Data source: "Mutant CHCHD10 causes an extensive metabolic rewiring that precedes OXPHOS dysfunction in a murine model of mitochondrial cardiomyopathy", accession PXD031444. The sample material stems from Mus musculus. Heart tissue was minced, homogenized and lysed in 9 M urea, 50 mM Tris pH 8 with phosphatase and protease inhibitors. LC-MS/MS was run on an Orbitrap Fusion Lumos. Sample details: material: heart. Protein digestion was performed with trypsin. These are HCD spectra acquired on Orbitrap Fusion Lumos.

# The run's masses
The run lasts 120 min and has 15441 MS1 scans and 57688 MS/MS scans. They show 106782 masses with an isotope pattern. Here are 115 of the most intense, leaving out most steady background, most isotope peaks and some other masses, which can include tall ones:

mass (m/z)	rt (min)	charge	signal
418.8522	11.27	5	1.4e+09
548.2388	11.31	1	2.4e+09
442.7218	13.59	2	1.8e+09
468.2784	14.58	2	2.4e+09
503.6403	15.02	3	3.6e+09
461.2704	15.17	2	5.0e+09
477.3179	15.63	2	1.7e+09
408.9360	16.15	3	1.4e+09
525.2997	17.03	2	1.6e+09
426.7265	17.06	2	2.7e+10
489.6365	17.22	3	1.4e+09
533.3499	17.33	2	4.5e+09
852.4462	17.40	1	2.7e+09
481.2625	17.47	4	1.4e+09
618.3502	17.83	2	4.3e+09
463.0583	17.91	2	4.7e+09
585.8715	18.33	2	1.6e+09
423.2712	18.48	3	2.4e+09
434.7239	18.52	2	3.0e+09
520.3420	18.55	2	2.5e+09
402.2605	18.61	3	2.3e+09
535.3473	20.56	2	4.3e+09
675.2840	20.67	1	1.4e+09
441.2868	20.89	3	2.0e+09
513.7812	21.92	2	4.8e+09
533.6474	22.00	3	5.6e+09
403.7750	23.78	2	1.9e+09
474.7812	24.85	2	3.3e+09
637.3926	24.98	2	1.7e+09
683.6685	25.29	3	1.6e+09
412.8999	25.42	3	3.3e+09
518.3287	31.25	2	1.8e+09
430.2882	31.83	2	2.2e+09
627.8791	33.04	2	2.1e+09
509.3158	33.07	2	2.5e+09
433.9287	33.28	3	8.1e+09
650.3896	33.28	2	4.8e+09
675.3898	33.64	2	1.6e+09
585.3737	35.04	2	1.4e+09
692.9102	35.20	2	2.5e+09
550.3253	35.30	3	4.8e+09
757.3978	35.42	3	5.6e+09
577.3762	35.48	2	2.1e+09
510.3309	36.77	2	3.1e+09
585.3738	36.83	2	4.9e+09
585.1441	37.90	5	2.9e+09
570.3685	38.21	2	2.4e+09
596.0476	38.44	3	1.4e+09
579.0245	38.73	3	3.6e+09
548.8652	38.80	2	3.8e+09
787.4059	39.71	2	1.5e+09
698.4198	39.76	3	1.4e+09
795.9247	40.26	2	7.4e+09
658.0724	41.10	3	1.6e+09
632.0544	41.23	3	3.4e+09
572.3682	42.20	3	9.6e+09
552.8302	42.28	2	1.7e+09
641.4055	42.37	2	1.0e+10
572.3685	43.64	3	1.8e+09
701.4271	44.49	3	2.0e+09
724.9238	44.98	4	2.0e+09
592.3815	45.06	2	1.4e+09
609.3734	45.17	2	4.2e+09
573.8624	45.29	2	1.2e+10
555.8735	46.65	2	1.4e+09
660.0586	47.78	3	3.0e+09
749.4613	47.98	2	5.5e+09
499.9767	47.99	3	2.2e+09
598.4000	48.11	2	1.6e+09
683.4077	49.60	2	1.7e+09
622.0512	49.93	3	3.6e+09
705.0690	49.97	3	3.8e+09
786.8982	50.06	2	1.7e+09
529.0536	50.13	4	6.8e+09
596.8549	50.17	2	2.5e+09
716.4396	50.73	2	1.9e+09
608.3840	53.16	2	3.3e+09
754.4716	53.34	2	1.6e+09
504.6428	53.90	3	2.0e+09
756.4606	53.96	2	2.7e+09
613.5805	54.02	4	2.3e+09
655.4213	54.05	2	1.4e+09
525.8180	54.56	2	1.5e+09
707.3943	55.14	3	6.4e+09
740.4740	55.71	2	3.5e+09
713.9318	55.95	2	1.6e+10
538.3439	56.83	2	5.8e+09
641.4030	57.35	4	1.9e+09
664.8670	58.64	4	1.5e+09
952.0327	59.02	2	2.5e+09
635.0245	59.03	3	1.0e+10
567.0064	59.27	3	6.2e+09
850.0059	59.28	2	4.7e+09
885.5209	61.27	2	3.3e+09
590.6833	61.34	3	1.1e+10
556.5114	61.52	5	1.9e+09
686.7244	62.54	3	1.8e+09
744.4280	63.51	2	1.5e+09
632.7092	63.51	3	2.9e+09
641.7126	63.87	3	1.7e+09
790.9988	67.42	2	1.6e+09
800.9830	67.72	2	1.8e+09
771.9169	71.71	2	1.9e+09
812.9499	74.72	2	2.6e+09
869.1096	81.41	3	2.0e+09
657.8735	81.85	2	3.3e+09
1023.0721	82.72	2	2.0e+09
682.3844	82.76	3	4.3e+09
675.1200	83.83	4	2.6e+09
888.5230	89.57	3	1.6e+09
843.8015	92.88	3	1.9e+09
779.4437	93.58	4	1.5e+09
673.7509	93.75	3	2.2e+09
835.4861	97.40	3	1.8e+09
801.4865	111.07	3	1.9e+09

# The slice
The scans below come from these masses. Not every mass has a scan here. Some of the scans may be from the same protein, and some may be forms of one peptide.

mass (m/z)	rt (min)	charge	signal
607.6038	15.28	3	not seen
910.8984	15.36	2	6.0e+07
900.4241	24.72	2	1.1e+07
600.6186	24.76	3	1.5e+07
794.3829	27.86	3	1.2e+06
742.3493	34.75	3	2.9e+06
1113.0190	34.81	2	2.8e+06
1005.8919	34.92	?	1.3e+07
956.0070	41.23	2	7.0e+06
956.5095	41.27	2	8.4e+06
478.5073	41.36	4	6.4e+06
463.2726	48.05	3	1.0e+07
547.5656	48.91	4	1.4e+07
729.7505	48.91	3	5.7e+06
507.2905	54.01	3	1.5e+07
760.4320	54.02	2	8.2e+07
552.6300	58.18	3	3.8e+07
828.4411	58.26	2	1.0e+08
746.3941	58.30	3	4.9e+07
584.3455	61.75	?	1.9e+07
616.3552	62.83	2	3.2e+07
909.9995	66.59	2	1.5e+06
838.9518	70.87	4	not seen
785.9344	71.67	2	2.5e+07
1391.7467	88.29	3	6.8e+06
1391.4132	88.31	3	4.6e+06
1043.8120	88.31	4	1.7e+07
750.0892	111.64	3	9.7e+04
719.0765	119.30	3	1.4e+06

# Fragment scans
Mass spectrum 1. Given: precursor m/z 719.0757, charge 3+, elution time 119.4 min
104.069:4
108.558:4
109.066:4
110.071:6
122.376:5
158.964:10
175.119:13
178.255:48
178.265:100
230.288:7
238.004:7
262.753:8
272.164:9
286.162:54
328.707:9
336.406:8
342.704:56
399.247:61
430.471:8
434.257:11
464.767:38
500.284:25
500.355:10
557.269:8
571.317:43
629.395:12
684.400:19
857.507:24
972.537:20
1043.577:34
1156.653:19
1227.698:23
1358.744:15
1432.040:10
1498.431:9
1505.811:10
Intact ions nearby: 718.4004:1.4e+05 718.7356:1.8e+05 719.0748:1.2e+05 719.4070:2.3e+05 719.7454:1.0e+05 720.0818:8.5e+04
Fragment ions: 110.071 = imm. H; 175.119 = y(1); 286.162 = b(2)++; 342.704 = b(3)++; 399.247 = b(4)++; 434.257 = b(1); 464.767 = b(5)++; 500.284 = b(6)++; 500.355 = y(4); 571.317 = b(2); 629.395 = y(5); 684.400 = b(3); 857.507 = y(7); 972.537 = y(8); 1043.577 = y(9); 1156.653 = y(10); 1227.698 = y(11); 1358.744 = y(12)
Likeliest peptide: [+304.2071]-EHLLMALADLDELLVR
Conf.: confident, 99%
Protein: Basement membrane-specific heparan sulfate proteoglycan core protein (Hspg2, Q05793)

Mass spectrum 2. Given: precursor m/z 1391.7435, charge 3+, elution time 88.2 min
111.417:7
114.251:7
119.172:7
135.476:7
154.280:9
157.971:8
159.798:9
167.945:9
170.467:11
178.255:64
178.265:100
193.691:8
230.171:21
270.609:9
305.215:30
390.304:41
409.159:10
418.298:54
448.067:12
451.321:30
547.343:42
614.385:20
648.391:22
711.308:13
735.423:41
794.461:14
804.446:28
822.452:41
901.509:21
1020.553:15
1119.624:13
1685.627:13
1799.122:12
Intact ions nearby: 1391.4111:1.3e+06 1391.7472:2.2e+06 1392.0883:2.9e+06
Fragment ions: 305.215 = tag ion; 390.304 = a(1); 418.298 = b(1); 451.321 = y(1); 547.343 = b(2); 614.385 = y(2); 648.391 = b(3); 735.423 = b(4); 794.461 = a(5); 804.446 = b(5)-H2O; 822.452 = b(5); 901.509 = y(4); 1020.553 = b(7); 1119.624 = b(8)
Likeliest peptide: [+304.2071]-IETSSPTVTEGQTLDLN[+0.9840]C[+57.0215]VVVGRPQATITWYK[+304.2071]
Conf.: doubtful, 35%
Other candidates: [+304.2071]-IETSSPTVTEGQTLDLNC[+57.0215]VVVGRPQATITWYK[+304.2071] via the M+1 peak - doubtful, 35%; [+304.2071]-IETSSPTVTEGQ[+0.9840]TLDLNC[+57.0215]VVVGRPQATITWYK[+304.2071] - doubtful, 10%; [+304.2071]-IETSSPTVTEGQTLDLNC[+57.0215]VVVGRPQ[+0.9840]ATITWYK[+304.2071] - doubtful, 10%
The extra dalton could be deamidation or an isotope peak.
Protein: a variant or close relative of Basement membrane-specific heparan sulfate proteoglycan core protein (Hspg2, Q05793)

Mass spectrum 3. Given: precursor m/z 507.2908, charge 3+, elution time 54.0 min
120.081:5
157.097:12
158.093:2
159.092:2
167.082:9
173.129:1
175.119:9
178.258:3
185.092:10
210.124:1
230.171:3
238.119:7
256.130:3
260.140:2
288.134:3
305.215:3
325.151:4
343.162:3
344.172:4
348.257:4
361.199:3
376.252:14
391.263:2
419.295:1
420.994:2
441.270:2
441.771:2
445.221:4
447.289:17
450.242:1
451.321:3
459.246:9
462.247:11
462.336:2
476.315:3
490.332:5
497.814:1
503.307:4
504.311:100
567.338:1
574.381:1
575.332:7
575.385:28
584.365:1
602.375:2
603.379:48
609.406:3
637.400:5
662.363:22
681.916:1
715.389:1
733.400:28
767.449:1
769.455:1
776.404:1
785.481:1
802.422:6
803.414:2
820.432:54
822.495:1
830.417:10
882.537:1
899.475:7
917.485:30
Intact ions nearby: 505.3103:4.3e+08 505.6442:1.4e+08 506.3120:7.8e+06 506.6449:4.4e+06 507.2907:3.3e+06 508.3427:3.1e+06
Fragment ions: 157.097 = internal GV; 158.093 = y(1)-NH3; 159.092 = imm. W; 167.082 = internal PS-H2O; 175.119 = y(1); 185.092 = internal PS; 238.119 = internal PSA-H2O; 256.130 = internal PSA; 260.140 = internal TW-CO; 288.134 = internal TW; 305.215 = tag ion; 343.162 = internal PSAS; 344.172 = y(2)-NH3; 348.257 = a(1); 361.199 = y(2); 376.252 = b(1); 419.295 = a(2); 445.221 = y(3)-NH3; 447.289 = b(2); 450.242 = y(8)-H2O++; 459.246 = y(8)++; 462.247 = y(3); 476.315 = a(3); 504.311 = b(3); 575.332 = y(4); 575.385 = a(4); 603.379 = b(4); 662.363 = y(5); 715.389 = y(6)-H2O; 733.400 = y(6); 769.455 = b(6)-H2O; 802.422 = y(7)-H2O; 820.432 = y(7); 899.475 = y(8)-H2O; 917.485 = y(8)
Likeliest peptide: [+304.2071]-AAGVPSASITWR
Conf.: confident, 99%
Protein: Basement membrane-specific heparan sulfate proteoglycan core protein (Hspg2, Q05793)

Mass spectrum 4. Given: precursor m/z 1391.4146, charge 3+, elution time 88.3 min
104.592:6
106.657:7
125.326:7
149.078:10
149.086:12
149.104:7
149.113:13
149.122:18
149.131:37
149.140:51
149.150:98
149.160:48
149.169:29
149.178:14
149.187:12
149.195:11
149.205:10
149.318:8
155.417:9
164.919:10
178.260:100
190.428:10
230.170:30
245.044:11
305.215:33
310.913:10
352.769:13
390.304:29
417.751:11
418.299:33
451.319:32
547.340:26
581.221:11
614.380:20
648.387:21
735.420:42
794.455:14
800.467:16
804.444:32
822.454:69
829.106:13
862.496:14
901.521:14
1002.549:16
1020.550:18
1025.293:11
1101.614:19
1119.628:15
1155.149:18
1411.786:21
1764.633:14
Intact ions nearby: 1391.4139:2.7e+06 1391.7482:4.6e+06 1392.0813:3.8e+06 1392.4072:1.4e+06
Fragment ions: 305.215 = tag ion; 390.304 = a(1); 418.299 = b(1); 451.319 = y(1); 547.340 = b(2); 614.380 = y(2); 648.387 = b(3); 735.420 = b(4); 794.455 = a(5); 800.467 = y(3); 804.444 = b(5)-H2O; 822.454 = b(5); 862.496 = y(12)++; 901.521 = y(4); 1002.549 = b(7)-H2O; 1020.550 = b(7); 1101.614 = b(8)-H2O; 1119.628 = b(8); 1155.149 = y(17)++; 1411.786 = y(9)
Likeliest peptide: [+304.2071]-IETSSPTVTEGQTLDLNC[+57.0215]VVVGRPQATITWYK[+304.2071]
Conf.: fairly confident, 90%
Protein: a variant or close relative of Basement membrane-specific heparan sulfate proteoglycan core protein (Hspg2, Q05793)

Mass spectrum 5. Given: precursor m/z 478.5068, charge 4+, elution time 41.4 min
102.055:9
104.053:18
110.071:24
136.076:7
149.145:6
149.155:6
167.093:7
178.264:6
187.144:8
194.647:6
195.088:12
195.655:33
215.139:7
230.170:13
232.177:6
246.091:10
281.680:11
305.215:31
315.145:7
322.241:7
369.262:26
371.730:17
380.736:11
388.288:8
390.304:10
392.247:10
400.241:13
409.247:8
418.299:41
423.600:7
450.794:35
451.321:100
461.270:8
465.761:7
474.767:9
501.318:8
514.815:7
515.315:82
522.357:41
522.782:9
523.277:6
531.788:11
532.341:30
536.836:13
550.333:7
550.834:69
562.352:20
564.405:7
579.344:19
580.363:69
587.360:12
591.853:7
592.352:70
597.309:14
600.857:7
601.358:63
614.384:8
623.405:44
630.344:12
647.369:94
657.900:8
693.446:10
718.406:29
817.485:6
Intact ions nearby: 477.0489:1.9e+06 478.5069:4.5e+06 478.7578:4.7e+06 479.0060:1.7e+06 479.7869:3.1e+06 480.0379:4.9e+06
Fragment ions: 104.053 = imm. M; 110.071 = imm. H; 167.093 = internal GH-CO; 195.088 = internal GH; 246.091 = internal MN; 305.215 = tag ion; 371.730 = y(4)-H2O++; 380.736 = y(4)++; 390.304 = a(1); 400.241 = y(5)-H2O++; 409.247 = y(5)++; 418.299 = b(1); 451.321 = y(1); 465.761 = y(6)-H2O++; 474.767 = y(6)++; 515.315 = b(2)-NH3; 522.357 = y(2); 522.782 = y(7)-H2O++; 523.277 = y(7)-NH3++; 531.788 = y(7)++; 532.341 = b(2); 597.309 = y(8)++; 623.405 = y(3); 630.344 = b(3)-NH3; 647.369 = b(3); 718.406 = b(4); 817.485 = y(5)
Likeliest peptide: [+304.2071]-INDAMNMGHTAK[+304.2071]
Conf.: confident, 99%
Protein: Ubiquinone biosynthesis protein COQ9, mitochondrial (Coq9, Q8K1Z0)

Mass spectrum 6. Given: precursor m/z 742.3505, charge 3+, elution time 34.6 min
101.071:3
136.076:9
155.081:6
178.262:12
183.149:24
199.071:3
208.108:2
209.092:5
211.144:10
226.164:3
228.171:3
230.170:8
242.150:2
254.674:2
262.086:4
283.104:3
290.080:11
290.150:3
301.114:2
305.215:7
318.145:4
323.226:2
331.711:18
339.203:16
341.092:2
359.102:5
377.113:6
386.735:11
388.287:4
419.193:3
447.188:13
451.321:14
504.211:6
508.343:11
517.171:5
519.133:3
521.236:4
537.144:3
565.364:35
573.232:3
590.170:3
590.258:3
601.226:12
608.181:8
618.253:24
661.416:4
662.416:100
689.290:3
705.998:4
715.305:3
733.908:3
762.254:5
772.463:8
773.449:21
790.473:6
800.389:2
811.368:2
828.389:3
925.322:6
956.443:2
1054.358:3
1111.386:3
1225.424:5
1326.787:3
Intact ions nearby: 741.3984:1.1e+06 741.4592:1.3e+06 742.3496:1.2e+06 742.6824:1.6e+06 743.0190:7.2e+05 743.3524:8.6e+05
Fragment ions: 101.071 = imm. Q; 136.076 = imm. Y; 155.081 = internal PG; 183.149 = internal PI-CO; 211.144 = internal PI; 226.164 = y(1)++; 242.150 = internal IQ; 254.674 = y(2)++; 262.086 = a(2); 283.104 = internal EGN-H2O; 290.080 = b(2); 301.114 = internal EGN; 305.215 = tag ion; 318.145 = internal PGY; 331.711 = y(4)++; 339.203 = internal PIQ; 359.102 = b(3)-H2O; 377.113 = b(3); 447.188 = internal PGYE; 451.321 = y(1); 504.211 = internal PGYEG; 508.343 = y(2); 519.133 = b(4)-H2O; 537.144 = b(4); 565.364 = y(3); 590.170 = b(5)-H2O; 608.181 = b(5); 618.253 = internal PGYEGN; 662.416 = y(4); 762.254 = b(7); 773.449 = y(5)-NH3; 790.473 = y(5); 925.322 = b(8); 1054.358 = b(9); 1111.386 = b(10); 1225.424 = b(11)
Likeliest peptide: C[+57.0215]ESC[+57.0215]APGYEGNPIQPGGK[+304.2071]
Conf.: confident, 99%
Protein: Basement membrane-specific heparan sulfate proteoglycan core protein (Hspg2, Q05793)

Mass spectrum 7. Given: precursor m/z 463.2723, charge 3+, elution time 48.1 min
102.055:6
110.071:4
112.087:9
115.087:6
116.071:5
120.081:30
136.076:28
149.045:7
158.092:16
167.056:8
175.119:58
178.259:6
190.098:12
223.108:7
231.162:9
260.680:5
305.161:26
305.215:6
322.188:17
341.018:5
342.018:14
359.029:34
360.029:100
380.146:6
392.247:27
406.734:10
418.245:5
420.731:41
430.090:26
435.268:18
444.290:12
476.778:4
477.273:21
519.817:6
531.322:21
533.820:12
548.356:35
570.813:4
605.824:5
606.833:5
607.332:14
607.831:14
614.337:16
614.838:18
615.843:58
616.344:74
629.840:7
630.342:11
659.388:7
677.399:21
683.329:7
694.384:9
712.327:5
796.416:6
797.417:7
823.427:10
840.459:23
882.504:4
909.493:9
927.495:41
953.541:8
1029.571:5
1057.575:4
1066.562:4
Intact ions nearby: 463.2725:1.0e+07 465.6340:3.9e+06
Fragment ions: 102.055 = imm. E; 112.087 = imm. R-NH3; 120.081 = imm. F; 136.076 = imm. Y; 158.092 = y(1)-NH3; 175.119 = y(1); 231.162 = b(1)++; 305.161 = y(2)-NH3; 305.215 = tag ion; 322.188 = y(2); 380.146 = internal SYE; 418.245 = y(3)-NH3; 420.731 = b(4)++; 435.268 = y(3); 477.273 = b(5)++; 531.322 = b(2)-NH3; 533.820 = b(6)++; 659.388 = y(5)-H2O; 677.399 = y(5); 694.384 = b(3)-NH3; 823.427 = b(4)-NH3; 840.459 = b(4); 927.495 = y(7); 953.541 = b(5)
Likeliest peptide: [+304.2071]-RSYEIIFR
Conf.: fairly confident, 95%
Protein: Basement membrane-specific heparan sulfate proteoglycan core protein (Hspg2, Q05793)

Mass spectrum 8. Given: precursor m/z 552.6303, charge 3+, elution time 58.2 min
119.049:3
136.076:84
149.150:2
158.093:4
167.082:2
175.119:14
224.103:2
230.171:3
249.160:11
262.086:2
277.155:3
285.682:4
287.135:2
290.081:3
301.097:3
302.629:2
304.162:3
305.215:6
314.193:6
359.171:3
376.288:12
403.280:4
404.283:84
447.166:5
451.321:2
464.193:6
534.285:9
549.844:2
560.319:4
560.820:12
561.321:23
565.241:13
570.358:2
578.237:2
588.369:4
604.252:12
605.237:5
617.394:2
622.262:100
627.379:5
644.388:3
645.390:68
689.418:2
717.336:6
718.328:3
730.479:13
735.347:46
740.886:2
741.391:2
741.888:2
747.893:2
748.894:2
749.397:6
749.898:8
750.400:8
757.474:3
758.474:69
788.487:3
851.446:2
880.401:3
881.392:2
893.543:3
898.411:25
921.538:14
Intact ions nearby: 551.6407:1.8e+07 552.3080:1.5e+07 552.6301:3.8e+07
Fragment ions: 136.076 = imm. Y; 158.093 = y(1)-NH3; 175.119 = y(1); 249.160 = internal LY-CO; 262.086 = internal TC[+57.0215]; 277.155 = internal LY; 287.135 = y(2)-NH3; 290.081 = internal C[+57.0215]E; 302.629 = y(5)-H2O++; 304.162 = y(2); 305.215 = tag ion; 359.171 = y(6)-H2O++; 376.288 = a(1); 404.283 = b(1); 447.166 = y(3)-NH3; 464.193 = y(3); 565.241 = y(4); 570.358 = b(3)-H2O; 588.369 = b(3); 604.252 = y(5)-H2O; 605.237 = y(5)-NH3; 617.394 = a(4); 622.262 = y(5); 627.379 = b(4)-H2O; 645.390 = b(4); 717.336 = y(6)-H2O; 730.479 = a(5); 735.347 = y(6); 758.474 = b(5); 880.401 = y(7)-H2O; 893.543 = a(6); 898.411 = y(7); 921.538 = b(6)
Likeliest peptide: [+304.2071]-VPSGLYLGTC[+57.0215]ER
Conf.: confident, 99%
Protein: Basement membrane-specific heparan sulfate proteoglycan core protein (Hspg2, Q05793)

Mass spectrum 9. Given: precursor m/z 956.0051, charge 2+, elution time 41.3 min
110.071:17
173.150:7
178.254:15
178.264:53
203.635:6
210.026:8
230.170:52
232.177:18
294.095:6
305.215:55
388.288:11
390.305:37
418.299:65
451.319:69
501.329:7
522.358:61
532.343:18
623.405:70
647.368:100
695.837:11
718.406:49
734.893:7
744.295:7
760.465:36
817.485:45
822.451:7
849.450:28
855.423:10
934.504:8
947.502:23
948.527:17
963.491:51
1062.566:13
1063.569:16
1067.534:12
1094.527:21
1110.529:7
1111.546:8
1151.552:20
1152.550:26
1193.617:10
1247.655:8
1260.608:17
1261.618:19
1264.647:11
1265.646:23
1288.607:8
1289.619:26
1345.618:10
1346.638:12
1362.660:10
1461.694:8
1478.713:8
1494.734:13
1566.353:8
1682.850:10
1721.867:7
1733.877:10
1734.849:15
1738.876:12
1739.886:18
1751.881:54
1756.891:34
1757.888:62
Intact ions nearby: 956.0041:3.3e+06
Same neutral mass as scan 5, at another charge and at about the same time. Recurring here: that scan's b(1), b(2), b(3), b(4), y(1), y(2), y(3) and y(5).
Fragment ions: 110.071 = imm. H; 305.215 = tag ion; 390.305 = a(1); 418.299 = b(1); 451.319 = y(1); 522.358 = y(2); 532.343 = b(2); 623.405 = y(3); 647.368 = b(3); 718.406 = b(4); 760.465 = y(4); 817.485 = y(5); 849.450 = b(5); 947.502 = precursor-NH3++; 948.527 = y(6); 963.491 = b(6); 1062.566 = y(7); 1063.569 = y(7) iso1; 1094.527 = b(7); 1151.552 = b(8); 1152.550 = b(8) iso1; 1193.617 = y(8); 1260.608 = a(9); 1261.618 = a(9) iso1; 1264.647 = y(9); 1288.607 = b(9)
Likeliest peptide: [+304.2071]-INDAMNMGHTAK[+304.2071]
Conf.: confident, 99%
Protein: Ubiquinone biosynthesis protein COQ9, mitochondrial (Coq9, Q8K1Z0)

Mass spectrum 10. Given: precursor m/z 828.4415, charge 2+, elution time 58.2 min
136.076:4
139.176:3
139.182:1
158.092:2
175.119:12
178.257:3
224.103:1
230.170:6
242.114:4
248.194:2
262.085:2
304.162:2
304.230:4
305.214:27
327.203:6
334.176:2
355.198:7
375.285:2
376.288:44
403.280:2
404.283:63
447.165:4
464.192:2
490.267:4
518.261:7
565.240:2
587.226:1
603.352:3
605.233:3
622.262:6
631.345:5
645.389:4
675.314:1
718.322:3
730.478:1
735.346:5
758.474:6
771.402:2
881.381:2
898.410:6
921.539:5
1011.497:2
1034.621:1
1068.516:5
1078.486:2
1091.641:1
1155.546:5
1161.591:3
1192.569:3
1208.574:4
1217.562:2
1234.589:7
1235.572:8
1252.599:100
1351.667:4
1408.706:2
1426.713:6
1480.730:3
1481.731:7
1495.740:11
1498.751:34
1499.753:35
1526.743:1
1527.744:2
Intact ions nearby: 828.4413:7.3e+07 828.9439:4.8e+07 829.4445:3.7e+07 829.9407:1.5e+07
Same neutral mass as scan 8, in a different charge state and at about the same time. Shared peaks include scan 8's b(6), y(1), y(2), y(3), y(4), y(5), y(6) and y(7).
Fragment ions: 136.076 = imm. Y; 158.092 = y(1)-NH3; 175.119 = y(1); 224.103 = internal PSG-H2O; 242.114 = internal PSG; 262.085 = internal TC[+57.0215]; 304.162 = y(2); 305.214 = tag ion; 334.176 = internal GLY; 355.198 = internal PSGL; 376.288 = a(1); 404.283 = b(1); 447.165 = y(3)-NH3; 464.192 = y(3); 518.261 = internal PSGLY; 565.240 = y(4); 605.233 = y(5)-NH3; 622.262 = y(5); 631.345 = internal PSGLYL; 645.389 = b(4); 718.322 = y(6)-NH3; 730.478 = a(5); 735.346 = y(6); 758.474 = b(5); 881.381 = y(7)-NH3; 898.410 = y(7); 921.539 = b(6); 1011.497 = y(8); 1034.621 = b(7); 1068.516 = y(9); 1091.641 = b(8); 1155.546 = y(10); 1234.589 = y(11)-H2O; 1235.572 = y(11)-NH3; 1252.599 = y(11)
Likeliest peptide: [+304.2071]-VPSGLYLGTC[+57.0215]ER
Conf.: confident, 99%
Protein: Basement membrane-specific heparan sulfate proteoglycan core protein (Hspg2, Q05793)

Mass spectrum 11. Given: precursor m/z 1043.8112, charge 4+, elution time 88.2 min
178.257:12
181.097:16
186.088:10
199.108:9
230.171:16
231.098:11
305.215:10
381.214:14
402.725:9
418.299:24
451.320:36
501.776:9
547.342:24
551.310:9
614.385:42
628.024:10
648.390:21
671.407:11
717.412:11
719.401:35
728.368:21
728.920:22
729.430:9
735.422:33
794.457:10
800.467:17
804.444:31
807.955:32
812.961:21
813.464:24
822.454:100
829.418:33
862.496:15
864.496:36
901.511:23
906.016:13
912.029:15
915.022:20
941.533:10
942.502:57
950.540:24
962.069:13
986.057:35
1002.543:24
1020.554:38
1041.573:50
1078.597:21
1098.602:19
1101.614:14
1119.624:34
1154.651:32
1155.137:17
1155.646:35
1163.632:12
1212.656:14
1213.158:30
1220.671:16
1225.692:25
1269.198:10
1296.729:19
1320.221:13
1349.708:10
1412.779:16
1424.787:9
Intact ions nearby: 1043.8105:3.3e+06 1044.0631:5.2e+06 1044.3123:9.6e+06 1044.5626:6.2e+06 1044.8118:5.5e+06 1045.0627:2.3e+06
Same neutral mass as scan 4, in a different charge state and at about the same time. The peaks in common include that scan's b(7), b(8), y(1), y(2), y(3), y(4), y(12)++ and y(17)++.
Fragment ions: 181.097 = internal PT-H2O; 186.088 = internal GQ; 199.108 = internal PT; 231.098 = internal ET; 305.215 = tag ion; 418.299 = b(1); 451.320 = y(1); 547.342 = b(2); 614.385 = y(2); 648.390 = b(3); 717.412 = b(4)-H2O; 735.422 = b(4); 794.457 = a(5); 800.467 = y(3); 804.444 = b(5)-H2O; 812.961 = y(11)++; 813.464 = y(11)++ iso1; 822.454 = b(5); 862.496 = y(12)++; 901.511 = y(4); 912.029 = y(13)++; 1002.543 = b(7)-H2O; 1020.554 = b(7); 1041.573 = y(15)++; 1098.602 = y(16)++; 1101.614 = b(8)-H2O; 1119.624 = b(8); 1155.137 = y(17)++; 1155.646 = y(17)++ iso1; 1212.656 = y(18)++; 1213.158 = y(18)++ iso1; 1220.671 = b(9); 1269.198 = y(19)++; 1296.729 = y(8)-H2O; 1349.708 = b(10)
Likeliest peptide: [+304.2071]-IETSSPTVTEGQTLDLNC[+57.0215]VVVGRPQATITWYK[+304.2071]
Conf.: confident, 99%
Protein: a variant or close relative of Basement membrane-specific heparan sulfate proteoglycan core protein (Hspg2, Q05793)

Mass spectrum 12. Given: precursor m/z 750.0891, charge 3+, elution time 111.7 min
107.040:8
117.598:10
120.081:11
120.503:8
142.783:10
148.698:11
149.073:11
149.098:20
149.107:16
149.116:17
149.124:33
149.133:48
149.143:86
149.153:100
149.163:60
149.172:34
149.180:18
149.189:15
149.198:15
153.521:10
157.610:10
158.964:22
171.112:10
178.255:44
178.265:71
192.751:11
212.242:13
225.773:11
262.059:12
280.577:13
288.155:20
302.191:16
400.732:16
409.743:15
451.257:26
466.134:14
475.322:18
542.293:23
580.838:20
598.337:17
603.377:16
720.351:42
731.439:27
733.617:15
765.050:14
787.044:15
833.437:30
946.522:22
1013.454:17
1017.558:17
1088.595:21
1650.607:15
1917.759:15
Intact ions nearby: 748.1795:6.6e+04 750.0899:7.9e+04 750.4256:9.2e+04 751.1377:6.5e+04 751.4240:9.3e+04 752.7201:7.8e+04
Fragment ions: 475.322 = b(2); 603.377 = b(3); 720.351 = y(6); 731.439 = b(4); 833.437 = y(7); 946.522 = y(8); 1017.558 = y(9); 1088.595 = y(10)
Likeliest peptide: [+304.2071]-LGQQSTQLAALISELESR
Conf.: fairly confident, 90%
Protein: E3 ubiquitin-protein ligase TRIM11 (Trim11, Q99PQ2)

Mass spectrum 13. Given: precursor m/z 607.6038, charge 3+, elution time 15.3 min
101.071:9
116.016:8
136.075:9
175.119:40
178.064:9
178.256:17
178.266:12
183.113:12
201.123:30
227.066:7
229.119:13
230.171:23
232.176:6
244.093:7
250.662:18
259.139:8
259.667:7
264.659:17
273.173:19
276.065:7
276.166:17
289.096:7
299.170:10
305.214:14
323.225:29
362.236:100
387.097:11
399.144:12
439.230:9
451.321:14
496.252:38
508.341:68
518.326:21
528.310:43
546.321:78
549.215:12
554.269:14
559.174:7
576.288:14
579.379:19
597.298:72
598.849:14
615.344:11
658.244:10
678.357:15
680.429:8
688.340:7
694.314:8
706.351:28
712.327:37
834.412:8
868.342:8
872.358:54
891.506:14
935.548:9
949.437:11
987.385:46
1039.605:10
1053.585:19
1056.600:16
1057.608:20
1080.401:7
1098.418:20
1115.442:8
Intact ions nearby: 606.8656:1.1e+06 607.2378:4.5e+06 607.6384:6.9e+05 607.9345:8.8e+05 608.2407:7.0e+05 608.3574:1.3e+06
Fragment ions: 101.071 = imm. Q; 136.075 = imm. Y; 175.119 = y(1); 244.093 = internal QD; 259.139 = y(2)-NH3; 276.065 = internal DC[+57.0215]; 276.166 = y(2); 289.096 = internal C[+57.0215]Q; 305.214 = tag ion; 362.236 = b(1); 439.230 = y(3); 496.252 = y(4); 518.326 = a(3); 528.310 = b(3)-H2O; 546.321 = b(3); 549.215 = y(9)-H2O++; 597.298 = y(5); 678.357 = a(4); 688.340 = b(4)-H2O; 694.314 = y(6)-H2O; 706.351 = b(4); 712.327 = y(6); 834.412 = b(5); 872.358 = y(7); 949.437 = b(6); 987.385 = y(8); 1098.418 = y(9)-NH3; 1115.442 = y(9)
Likeliest peptide: [+304.2071]-GPSC[+57.0215]QDC[+57.0215]DTGYTR
Conf.: confident, 99%
Protein: Basement membrane-specific heparan sulfate proteoglycan core protein (Hspg2, Q05793)

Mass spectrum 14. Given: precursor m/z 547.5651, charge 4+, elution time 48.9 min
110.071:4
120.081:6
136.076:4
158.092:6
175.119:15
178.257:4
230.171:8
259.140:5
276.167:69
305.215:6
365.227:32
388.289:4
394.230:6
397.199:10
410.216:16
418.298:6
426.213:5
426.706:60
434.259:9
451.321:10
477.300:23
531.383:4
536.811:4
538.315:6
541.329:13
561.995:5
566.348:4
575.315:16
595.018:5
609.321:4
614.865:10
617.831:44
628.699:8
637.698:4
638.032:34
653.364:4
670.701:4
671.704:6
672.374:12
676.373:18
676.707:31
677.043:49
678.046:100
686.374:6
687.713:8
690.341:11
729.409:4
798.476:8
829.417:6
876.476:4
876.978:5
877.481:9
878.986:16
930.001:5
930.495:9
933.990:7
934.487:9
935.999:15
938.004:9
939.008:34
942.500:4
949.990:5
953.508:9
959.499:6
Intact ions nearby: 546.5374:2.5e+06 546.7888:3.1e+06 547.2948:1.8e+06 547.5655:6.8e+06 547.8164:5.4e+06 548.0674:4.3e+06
Fragment ions: 120.081 = imm. F; 158.092 = y(1)-NH3; 175.119 = y(1); 259.140 = y(2)-NH3; 276.167 = y(2); 305.215 = tag ion; 477.300 = b(3)++; 538.315 = b(8)+++; 541.329 = b(4)++; 561.995 = b(9)+++; 575.315 = y(5); 595.018 = b(10)+++; 609.321 = y(10)-NH3++; 614.865 = b(5)++; 617.831 = y(10)++; 638.032 = b(11)+++; 690.341 = y(6); 829.417 = y(7)-NH3; 942.500 = y(8)-NH3
Likeliest peptide: [+304.2071]-K[+304.2071]TDQFLRDAVETR
Conf.: confident, 99%
Protein: Ubiquinone biosynthesis protein COQ9, mitochondrial (Coq9, Q8K1Z0)

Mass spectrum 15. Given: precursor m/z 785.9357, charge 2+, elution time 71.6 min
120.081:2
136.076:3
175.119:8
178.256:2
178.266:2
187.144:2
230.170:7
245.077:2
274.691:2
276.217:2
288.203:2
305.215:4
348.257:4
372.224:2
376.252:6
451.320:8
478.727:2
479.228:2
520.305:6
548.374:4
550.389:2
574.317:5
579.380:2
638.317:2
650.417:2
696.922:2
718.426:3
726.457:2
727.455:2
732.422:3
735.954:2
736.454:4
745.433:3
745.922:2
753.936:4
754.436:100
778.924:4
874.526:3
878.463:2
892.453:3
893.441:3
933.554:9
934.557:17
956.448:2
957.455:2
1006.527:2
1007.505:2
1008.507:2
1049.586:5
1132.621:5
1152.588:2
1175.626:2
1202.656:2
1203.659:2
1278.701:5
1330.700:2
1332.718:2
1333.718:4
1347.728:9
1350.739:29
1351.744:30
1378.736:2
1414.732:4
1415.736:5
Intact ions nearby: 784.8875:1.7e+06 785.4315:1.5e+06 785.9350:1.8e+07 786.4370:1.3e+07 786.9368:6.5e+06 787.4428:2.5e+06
Fragment ions: 120.081 = imm. F; 175.119 = y(1); 288.203 = y(2); 305.215 = tag ion; 348.257 = a(1); 372.224 = y(3)-NH3; 376.252 = b(1); 574.317 = b(3)-CH4SO; 638.317 = b(3); 753.936 = precursor-CH4SO++; 892.453 = b(6)-CH4SO; 933.554 = y(8); 956.448 = b(6); 957.455 = b(6) iso1; 1378.736 = b(10)-H2O
Likeliest peptide: [+304.2071]-AM[+15.9949]DFNGILTIR
Conf.: fairly confident, 90%
Protein: Basement membrane-specific heparan sulfate proteoglycan core protein (Hspg2, Q05793)

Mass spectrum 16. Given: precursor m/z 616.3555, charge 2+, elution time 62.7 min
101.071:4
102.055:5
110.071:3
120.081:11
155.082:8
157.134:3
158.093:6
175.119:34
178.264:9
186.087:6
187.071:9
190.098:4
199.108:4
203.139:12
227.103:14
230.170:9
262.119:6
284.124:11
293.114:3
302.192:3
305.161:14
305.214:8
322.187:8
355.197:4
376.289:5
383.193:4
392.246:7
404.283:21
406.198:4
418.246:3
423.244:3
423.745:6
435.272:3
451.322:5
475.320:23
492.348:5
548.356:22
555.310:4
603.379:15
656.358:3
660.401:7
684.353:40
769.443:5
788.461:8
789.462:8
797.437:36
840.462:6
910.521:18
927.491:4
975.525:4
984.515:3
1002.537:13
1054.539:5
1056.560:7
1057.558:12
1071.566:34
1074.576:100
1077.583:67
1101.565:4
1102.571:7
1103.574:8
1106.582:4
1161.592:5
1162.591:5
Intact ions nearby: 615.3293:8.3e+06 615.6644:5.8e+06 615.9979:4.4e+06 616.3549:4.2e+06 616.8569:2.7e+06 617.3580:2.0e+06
Compared with scan 7, this peptide measures about 156.10 Da lighter. Recurring here: that scan's y(1), y(2) and y(3). Moved by the same mass: scan 7's b(4) to 684.353 (b(3) here), b(5) to 797.437 (b(4) here).
Fragment ions: 102.055 = imm. E; 120.081 = imm. F; 158.093 = y(1)-NH3; 175.119 = y(1); 305.161 = y(2)-NH3; 305.214 = tag ion; 322.187 = y(2); 392.246 = b(1); 406.198 = internal YEI; 418.246 = y(3)-NH3; 435.272 = y(3); 548.356 = y(4); 555.310 = b(2); 656.358 = a(3); 684.353 = b(3); 769.443 = a(4); 797.437 = b(4); 840.462 = y(6); 910.521 = b(5)
Likeliest peptide: [+304.2071]-SYEIIFR
Conf.: confident, 99%
Protein: Basement membrane-specific heparan sulfate proteoglycan core protein (Hspg2, Q05793)

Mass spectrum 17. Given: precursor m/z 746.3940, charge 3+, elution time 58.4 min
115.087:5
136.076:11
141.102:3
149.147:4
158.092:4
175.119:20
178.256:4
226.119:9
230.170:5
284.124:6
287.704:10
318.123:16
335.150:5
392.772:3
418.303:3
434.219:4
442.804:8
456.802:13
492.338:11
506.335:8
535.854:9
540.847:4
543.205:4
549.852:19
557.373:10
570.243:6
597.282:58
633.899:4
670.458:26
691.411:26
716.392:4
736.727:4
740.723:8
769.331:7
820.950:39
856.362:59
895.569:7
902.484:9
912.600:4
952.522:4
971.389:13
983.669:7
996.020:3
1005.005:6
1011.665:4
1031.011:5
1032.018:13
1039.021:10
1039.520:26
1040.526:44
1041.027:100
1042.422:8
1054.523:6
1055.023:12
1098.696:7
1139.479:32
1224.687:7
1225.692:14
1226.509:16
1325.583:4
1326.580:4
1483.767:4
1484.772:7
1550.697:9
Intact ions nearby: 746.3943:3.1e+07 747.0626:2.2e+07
Fragment ions: 136.076 = imm. Y; 158.092 = y(1)-NH3; 175.119 = y(1); 226.119 = internal PQ; 284.124 = internal PAD; 287.704 = b(2)++; 318.123 = y(2)-NH3; 335.150 = y(2); 392.772 = b(4)++; 418.303 = b(1); 434.219 = y(3); 456.802 = b(5)++; 506.335 = b(6)++; 540.847 = b(7)-H2O++; 543.205 = internal PADSGD; 549.852 = b(7)++; 557.373 = b(2)-NH3; 570.243 = y(10)++; 597.282 = y(4); 633.899 = b(9)++; 670.458 = b(3)-NH3; 691.411 = b(10)++; 740.723 = precursor-NH3+++; 769.331 = y(6); 820.950 = b(13)++; 856.362 = y(7); 895.569 = b(5)-NH3; 902.484 = b(14)++; 912.600 = b(5); 971.389 = y(8); 983.669 = a(6); 1011.665 = b(6); 1042.422 = y(9); 1098.696 = b(7); 1139.479 = y(10); 1226.509 = y(11); 1325.583 = y(12); 1326.580 = y(12) iso1; 1550.697 = y(14)
Likeliest peptide: [+304.2071]-LRLPQVSPADSGDYVC[+57.0215]R
Conf.: confident, 99%
Protein: a variant or close relative of Basement membrane-specific heparan sulfate proteoglycan core protein (Hspg2, Q05793)

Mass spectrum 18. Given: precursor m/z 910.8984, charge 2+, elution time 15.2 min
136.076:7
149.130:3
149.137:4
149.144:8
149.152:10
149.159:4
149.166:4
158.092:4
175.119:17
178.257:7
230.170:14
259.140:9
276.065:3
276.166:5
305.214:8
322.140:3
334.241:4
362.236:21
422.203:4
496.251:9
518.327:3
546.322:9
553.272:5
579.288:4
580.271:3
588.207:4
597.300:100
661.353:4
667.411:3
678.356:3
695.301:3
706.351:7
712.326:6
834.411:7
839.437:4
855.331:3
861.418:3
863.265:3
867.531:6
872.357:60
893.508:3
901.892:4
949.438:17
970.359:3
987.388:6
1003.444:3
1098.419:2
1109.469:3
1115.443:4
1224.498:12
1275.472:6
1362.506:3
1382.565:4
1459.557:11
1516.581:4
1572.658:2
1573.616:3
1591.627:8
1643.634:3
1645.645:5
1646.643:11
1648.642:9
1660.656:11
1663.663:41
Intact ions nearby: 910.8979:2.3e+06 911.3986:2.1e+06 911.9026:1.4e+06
The same neutral mass as scan 13, in a different charge state and at about the same time. Shared peaks include that scan's y(1), y(2), y(4), y(5), y(6), y(7), y(8) and y(9).
Fragment ions: 136.076 = imm. Y; 158.092 = y(1)-NH3; 175.119 = y(1); 259.140 = y(2)-NH3; 276.065 = internal DC[+57.0215]; 276.166 = y(2); 305.214 = tag ion; 322.140 = internal TGY; 334.241 = a(1); 362.236 = b(1); 422.203 = y(3)-NH3; 496.251 = y(4); 518.327 = a(3); 546.322 = b(3); 579.288 = y(5)-H2O; 580.271 = y(5)-NH3; 588.207 = internal PSC[+57.0215]QD; 597.300 = y(5); 678.356 = a(4); 695.301 = y(6)-NH3; 706.351 = b(4); 712.326 = y(6); 834.411 = b(5); 855.331 = y(7)-NH3; 872.357 = y(7); 901.892 = precursor-H2O++; 949.438 = b(6); 970.359 = y(8)-NH3; 987.388 = y(8); 1098.419 = y(9)-NH3; 1109.469 = b(7); 1115.443 = y(9); 1224.498 = b(8); 1275.472 = y(10); 1362.506 = y(11); 1382.565 = b(10); 1459.557 = y(12)
Likeliest peptide: [+304.2071]-GPSC[+57.0215]QDC[+57.0215]DTGYTR
Conf.: confident, 99%
Protein: Basement membrane-specific heparan sulfate proteoglycan core protein (Hspg2, Q05793)

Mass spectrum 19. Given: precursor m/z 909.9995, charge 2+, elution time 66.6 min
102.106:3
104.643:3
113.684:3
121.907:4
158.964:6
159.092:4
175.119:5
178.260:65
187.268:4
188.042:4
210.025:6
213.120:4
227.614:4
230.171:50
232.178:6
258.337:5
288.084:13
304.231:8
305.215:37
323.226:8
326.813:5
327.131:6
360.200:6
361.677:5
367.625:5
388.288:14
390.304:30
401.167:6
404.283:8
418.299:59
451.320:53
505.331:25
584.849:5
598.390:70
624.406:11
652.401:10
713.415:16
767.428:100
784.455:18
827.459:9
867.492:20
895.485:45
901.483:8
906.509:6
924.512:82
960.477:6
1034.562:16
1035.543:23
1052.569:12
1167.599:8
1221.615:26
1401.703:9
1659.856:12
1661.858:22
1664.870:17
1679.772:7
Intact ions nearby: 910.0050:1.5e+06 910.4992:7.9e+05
Fragment ions: 305.215 = tag ion; 327.131 = internal PND; 390.304 = a(1); 418.299 = b(1); 451.320 = y(1); 505.331 = b(2); 598.390 = y(2); 624.406 = a(3); 652.401 = b(3); 713.415 = y(3); 767.428 = b(4); 827.459 = y(4); 867.492 = a(5); 895.485 = b(5); 901.483 = precursor-NH3++; 906.509 = y(5)-H2O; 924.512 = y(5); 1034.562 = y(6)-H2O; 1035.543 = y(6)-NH3; 1052.569 = y(6); 1167.599 = y(7); 1221.615 = b(8); 1401.703 = y(9)
Likeliest peptide: [+304.2071]-LSFDQPNDFK[+304.2071]
Conf.: confident, 99%
Protein: Basement membrane-specific heparan sulfate proteoglycan core protein (Hspg2, Q05793)

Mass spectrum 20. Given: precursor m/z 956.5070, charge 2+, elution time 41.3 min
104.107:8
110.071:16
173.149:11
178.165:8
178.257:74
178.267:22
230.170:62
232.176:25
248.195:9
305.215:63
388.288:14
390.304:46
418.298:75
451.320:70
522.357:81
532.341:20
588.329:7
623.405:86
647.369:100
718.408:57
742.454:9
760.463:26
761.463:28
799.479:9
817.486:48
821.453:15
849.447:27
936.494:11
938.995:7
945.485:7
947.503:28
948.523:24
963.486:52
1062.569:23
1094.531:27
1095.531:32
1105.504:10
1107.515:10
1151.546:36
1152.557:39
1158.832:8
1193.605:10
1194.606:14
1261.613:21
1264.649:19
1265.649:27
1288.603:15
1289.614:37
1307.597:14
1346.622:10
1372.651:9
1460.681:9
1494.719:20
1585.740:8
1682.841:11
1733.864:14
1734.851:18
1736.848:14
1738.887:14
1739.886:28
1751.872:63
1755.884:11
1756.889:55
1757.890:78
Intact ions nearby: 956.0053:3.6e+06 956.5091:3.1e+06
Fragment ions: 110.071 = imm. H; 305.215 = tag ion; 390.304 = a(1); 418.298 = b(1); 451.320 = y(1); 522.357 = y(2); 532.341 = b(2); 623.405 = y(3); 647.369 = b(3); 718.408 = b(4); 742.454 = y(4)-H2O; 760.463 = y(4); 761.463 = y(4) iso1; 799.479 = y(5)-H2O; 817.486 = y(5); 821.453 = a(5); 849.447 = b(5); 945.485 = b(6)-H2O; 947.503 = precursor-NH3++; 948.523 = y(6); 963.486 = b(6); 1062.569 = y(7); 1094.531 = b(7); 1095.531 = b(7) iso1; 1151.546 = b(8); 1152.557 = b(8) iso1; 1193.605 = y(8); 1194.606 = y(8) iso1; 1264.649 = y(9); 1265.649 = y(9) iso1; 1288.603 = b(9); 1289.614 = b(9) iso1; 1460.681 = b(11)
Likeliest peptide: [+304.2071]-INDAMNMGHTAK[+304.2071] via the M+1 peak
Conf.: confident, 99%
Protein: Ubiquinone biosynthesis protein COQ9, mitochondrial (Coq9, Q8K1Z0)

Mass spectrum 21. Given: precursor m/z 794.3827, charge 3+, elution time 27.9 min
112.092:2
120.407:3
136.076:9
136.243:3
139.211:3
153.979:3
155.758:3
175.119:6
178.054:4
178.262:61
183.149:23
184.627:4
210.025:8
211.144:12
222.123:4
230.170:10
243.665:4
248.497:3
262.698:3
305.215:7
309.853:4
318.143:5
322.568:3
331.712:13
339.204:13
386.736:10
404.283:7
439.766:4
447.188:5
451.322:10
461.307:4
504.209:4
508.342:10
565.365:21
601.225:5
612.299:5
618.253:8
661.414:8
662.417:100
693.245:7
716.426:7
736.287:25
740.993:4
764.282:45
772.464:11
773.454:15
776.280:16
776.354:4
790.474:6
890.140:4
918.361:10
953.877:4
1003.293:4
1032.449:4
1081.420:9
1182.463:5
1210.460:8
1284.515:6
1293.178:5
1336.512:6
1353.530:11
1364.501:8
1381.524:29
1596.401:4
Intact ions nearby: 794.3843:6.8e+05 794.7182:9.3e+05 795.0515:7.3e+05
Relative to scan 6, the neutral mass is about 156.10 Da heavier. Shared peaks include that scan's y(1), y(2), y(3), y(4), y(4)++ and y(5). Moved by the same mass: scan 6's b(4) to 693.245 (b(5) here), b(5) to 764.282 (b(6) here), b(7) to 918.361 (b(8) here), b(8) to 1081.420 (b(9) here), b(9) to 1210.460 (b(10) here).
Fragment ions: 136.076 = imm. Y; 183.149 = internal PI-CO; 211.144 = internal PI; 305.215 = tag ion; 318.143 = internal PGY; 331.712 = y(4)++; 339.204 = internal PIQ; 447.188 = internal PGYE; 451.322 = y(1); 504.209 = internal PGYEG; 508.342 = y(2); 565.365 = y(3); 618.253 = internal PGYEGN; 662.417 = y(4); 693.245 = b(5); 736.287 = a(6); 764.282 = b(6); 773.454 = y(5)-NH3; 790.474 = y(5); 918.361 = b(8); 1081.420 = b(9); 1182.463 = a(10); 1210.460 = b(10); 1353.530 = a(12); 1364.501 = b(12)-NH3; 1381.524 = b(12)
Likeliest peptide: RC[+57.0215]ESC[+57.0215]APGYEGNPIQPGGK[+304.2071]
Conf.: confident, 99%
Protein: Basement membrane-specific heparan sulfate proteoglycan core protein (Hspg2, Q05793)

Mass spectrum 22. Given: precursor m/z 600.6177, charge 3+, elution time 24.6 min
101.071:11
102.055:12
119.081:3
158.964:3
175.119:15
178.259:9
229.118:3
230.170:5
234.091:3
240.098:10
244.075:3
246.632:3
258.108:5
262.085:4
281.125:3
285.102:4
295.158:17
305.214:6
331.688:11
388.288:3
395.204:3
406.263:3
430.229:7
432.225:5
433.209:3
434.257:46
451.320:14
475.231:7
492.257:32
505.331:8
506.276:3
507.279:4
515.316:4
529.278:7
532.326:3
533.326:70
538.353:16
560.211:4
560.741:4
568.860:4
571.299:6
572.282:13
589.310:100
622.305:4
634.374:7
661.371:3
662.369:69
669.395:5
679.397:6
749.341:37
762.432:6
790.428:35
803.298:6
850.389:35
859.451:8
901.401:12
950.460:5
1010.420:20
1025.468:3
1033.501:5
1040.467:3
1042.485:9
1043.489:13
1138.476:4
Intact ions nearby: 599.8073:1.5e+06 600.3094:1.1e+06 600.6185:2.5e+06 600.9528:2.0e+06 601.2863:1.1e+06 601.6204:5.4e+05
Fragment ions: 101.071 = imm. Q; 102.055 = imm. E; 175.119 = y(1); 229.118 = internal VE; 234.091 = internal C[+57.0215]T-CO; 240.098 = internal EQ-H2O; 244.075 = internal C[+57.0215]T-H2O; 246.632 = y(4)++; 258.108 = internal EQ; 262.085 = internal C[+57.0215]T; 295.158 = y(5)++; 305.214 = tag ion; 395.204 = y(3); 406.263 = a(1); 434.257 = b(1); 475.231 = y(4)-NH3; 492.257 = y(4); 505.331 = a(2); 515.316 = b(2)-H2O; 533.326 = b(2); 560.741 = y(9)-H2O++; 572.282 = y(5)-NH3; 589.310 = y(5); 634.374 = a(3); 662.369 = b(3); 749.341 = y(6); 762.432 = a(4); 790.428 = b(4); 850.389 = y(7); 950.460 = b(5); 1010.420 = y(8); 1033.501 = b(6)-H2O; 1138.476 = y(9)
Likeliest peptide: [+304.2071]-EVEQC[+57.0215]TC[+57.0215]PPGYR
Conf.: confident, 99%
Protein: Basement membrane-specific heparan sulfate proteoglycan core protein (Hspg2, Q05793)

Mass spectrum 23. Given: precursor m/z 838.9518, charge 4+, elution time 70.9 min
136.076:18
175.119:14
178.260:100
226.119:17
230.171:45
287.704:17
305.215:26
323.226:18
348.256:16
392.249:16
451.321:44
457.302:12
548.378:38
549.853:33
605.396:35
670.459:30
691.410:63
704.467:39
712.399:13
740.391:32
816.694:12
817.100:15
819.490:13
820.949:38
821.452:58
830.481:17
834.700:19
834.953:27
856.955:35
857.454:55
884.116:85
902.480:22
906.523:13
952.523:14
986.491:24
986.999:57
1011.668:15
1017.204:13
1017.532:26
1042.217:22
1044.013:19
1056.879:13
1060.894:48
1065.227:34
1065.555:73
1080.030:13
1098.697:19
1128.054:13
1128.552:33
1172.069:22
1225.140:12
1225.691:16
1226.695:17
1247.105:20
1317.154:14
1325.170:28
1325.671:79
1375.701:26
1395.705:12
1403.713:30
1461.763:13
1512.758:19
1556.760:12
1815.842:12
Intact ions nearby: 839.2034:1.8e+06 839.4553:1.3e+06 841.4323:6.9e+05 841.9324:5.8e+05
Compared with scan 17, the neutral mass is about 1115.62 Da heavier. Shared peaks include that scan's b(2)++, b(6), b(7), b(7)++, b(10)++, b(13)++ and b(14)++. Moved by the same mass, divided by the ion's charge: that scan's y(10)++ to 1128.054 (y(18)++ here).
Fragment ions: 136.076 = imm. Y; 287.704 = b(2)++; 305.215 = tag ion; 451.321 = y(1); 548.378 = y(2); 549.853 = b(7)++; 605.396 = y(3); 670.459 = b(3)-NH3; 691.410 = b(10)++; 704.467 = y(4); 740.391 = b(17)+++; 819.490 = y(5); 820.949 = b(13)++; 821.452 = b(13)++ iso1; 834.700 = precursor-NH3++++; 834.953 = precursor-NH3++++ iso1; 856.955 = y(12)++; 857.454 = y(12)++ iso1; 902.480 = b(14)++; 906.523 = y(6); 986.491 = y(15)++; 1011.668 = b(6); 1044.013 = y(16)++; 1098.697 = b(7); 1128.054 = y(18)++; 1128.552 = y(18)++ iso1; 1325.170 = b(21)++; 1325.671 = b(21)++ iso1
Likeliest peptide: [+304.2071]-LRLPQVSPADSGDYVC[+57.0215]RVESDVGPK[+304.2071]
Conf.: confident, 99%
Protein: a variant or close relative of Basement membrane-specific heparan sulfate proteoglycan core protein (Hspg2, Q05793)

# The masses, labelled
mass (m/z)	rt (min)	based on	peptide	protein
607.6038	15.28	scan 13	[+304.2071]-GPSC[+57.0215]QDC[+57.0215]DTGYTR	Hspg2
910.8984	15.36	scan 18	[+304.2071]-GPSC[+57.0215]QDC[+57.0215]DTGYTR	Hspg2
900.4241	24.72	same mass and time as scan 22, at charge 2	[+304.2071]-EVEQC[+57.0215]TC[+57.0215]PPGYR	Hspg2
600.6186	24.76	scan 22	[+304.2071]-EVEQC[+57.0215]TC[+57.0215]PPGYR	Hspg2
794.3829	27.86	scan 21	RC[+57.0215]ESC[+57.0215]APGYEGNPIQPGGK[+304.2071]	Hspg2
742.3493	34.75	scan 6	C[+57.0215]ESC[+57.0215]APGYEGNPIQPGGK[+304.2071]	Hspg2
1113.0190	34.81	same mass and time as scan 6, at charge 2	C[+57.0215]ESC[+57.0215]APGYEGNPIQPGGK[+304.2071]	Hspg2
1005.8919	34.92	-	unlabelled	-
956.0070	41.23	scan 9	[+304.2071]-INDAMNMGHTAK[+304.2071]	Coq9
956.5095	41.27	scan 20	[+304.2071]-INDAMNMGHTAK[+304.2071] via the M+1 peak	Coq9
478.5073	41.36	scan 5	[+304.2071]-INDAMNMGHTAK[+304.2071]	Coq9
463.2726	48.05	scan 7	[+304.2071]-RSYEIIFR	Hspg2
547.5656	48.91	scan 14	[+304.2071]-K[+304.2071]TDQFLRDAVETR	Coq9
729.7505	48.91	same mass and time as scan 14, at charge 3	[+304.2071]-K[+304.2071]TDQFLRDAVETR	Coq9
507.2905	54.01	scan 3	[+304.2071]-AAGVPSASITWR	Hspg2
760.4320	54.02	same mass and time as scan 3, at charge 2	[+304.2071]-AAGVPSASITWR	Hspg2
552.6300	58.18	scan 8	[+304.2071]-VPSGLYLGTC[+57.0215]ER	Hspg2
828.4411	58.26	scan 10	[+304.2071]-VPSGLYLGTC[+57.0215]ER	Hspg2
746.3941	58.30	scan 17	[+304.2071]-LRLPQVSPADSGDYVC[+57.0215]R	a variant or close relative of Hspg2
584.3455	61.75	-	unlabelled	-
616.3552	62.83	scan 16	[+304.2071]-SYEIIFR	Hspg2
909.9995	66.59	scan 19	[+304.2071]-LSFDQPNDFK[+304.2071]	Hspg2
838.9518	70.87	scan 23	[+304.2071]-LRLPQVSPADSGDYVC[+57.0215]RVESDVGPK[+304.2071]	a variant or close relative of Hspg2
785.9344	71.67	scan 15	[+304.2071]-AM[+15.9949]DFNGILTIR	Hspg2
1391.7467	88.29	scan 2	[+304.2071]-IETSSPTVTEGQTLDLN[+0.9840]C[+57.0215]VVVGRPQATITWYK[+304.2071] (uncertain)	a variant or close relative of Hspg2
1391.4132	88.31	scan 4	[+304.2071]-IETSSPTVTEGQTLDLNC[+57.0215]VVVGRPQATITWYK[+304.2071]	a variant or close relative of Hspg2
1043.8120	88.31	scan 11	[+304.2071]-IETSSPTVTEGQTLDLNC[+57.0215]VVVGRPQATITWYK[+304.2071]	a variant or close relative of Hspg2
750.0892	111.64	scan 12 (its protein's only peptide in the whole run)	[+304.2071]-LGQQSTQLAALISELESR	Trim11 (rests on one peptide)
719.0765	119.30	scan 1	[+304.2071]-EHLLMALADLDELLVR	Hspg2

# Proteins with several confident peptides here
- Scans 1, 2, 3, 4, 6, 7, 8, 10, 11, 13, 15, 16, 17, 18, 19, 21, 22 and 23: 14 peptides of Basement membrane-specific heparan sulfate proteoglycan core protein (Hspg2, Q05793) or of its close relatives.
- Scans 5, 9, 14 and 20: 2 peptides of Ubiquinone biosynthesis protein COQ9, mitochondrial (Coq9, Q8K1Z0). These scans cover residues 172-184 and 272-283 of its 313 residues.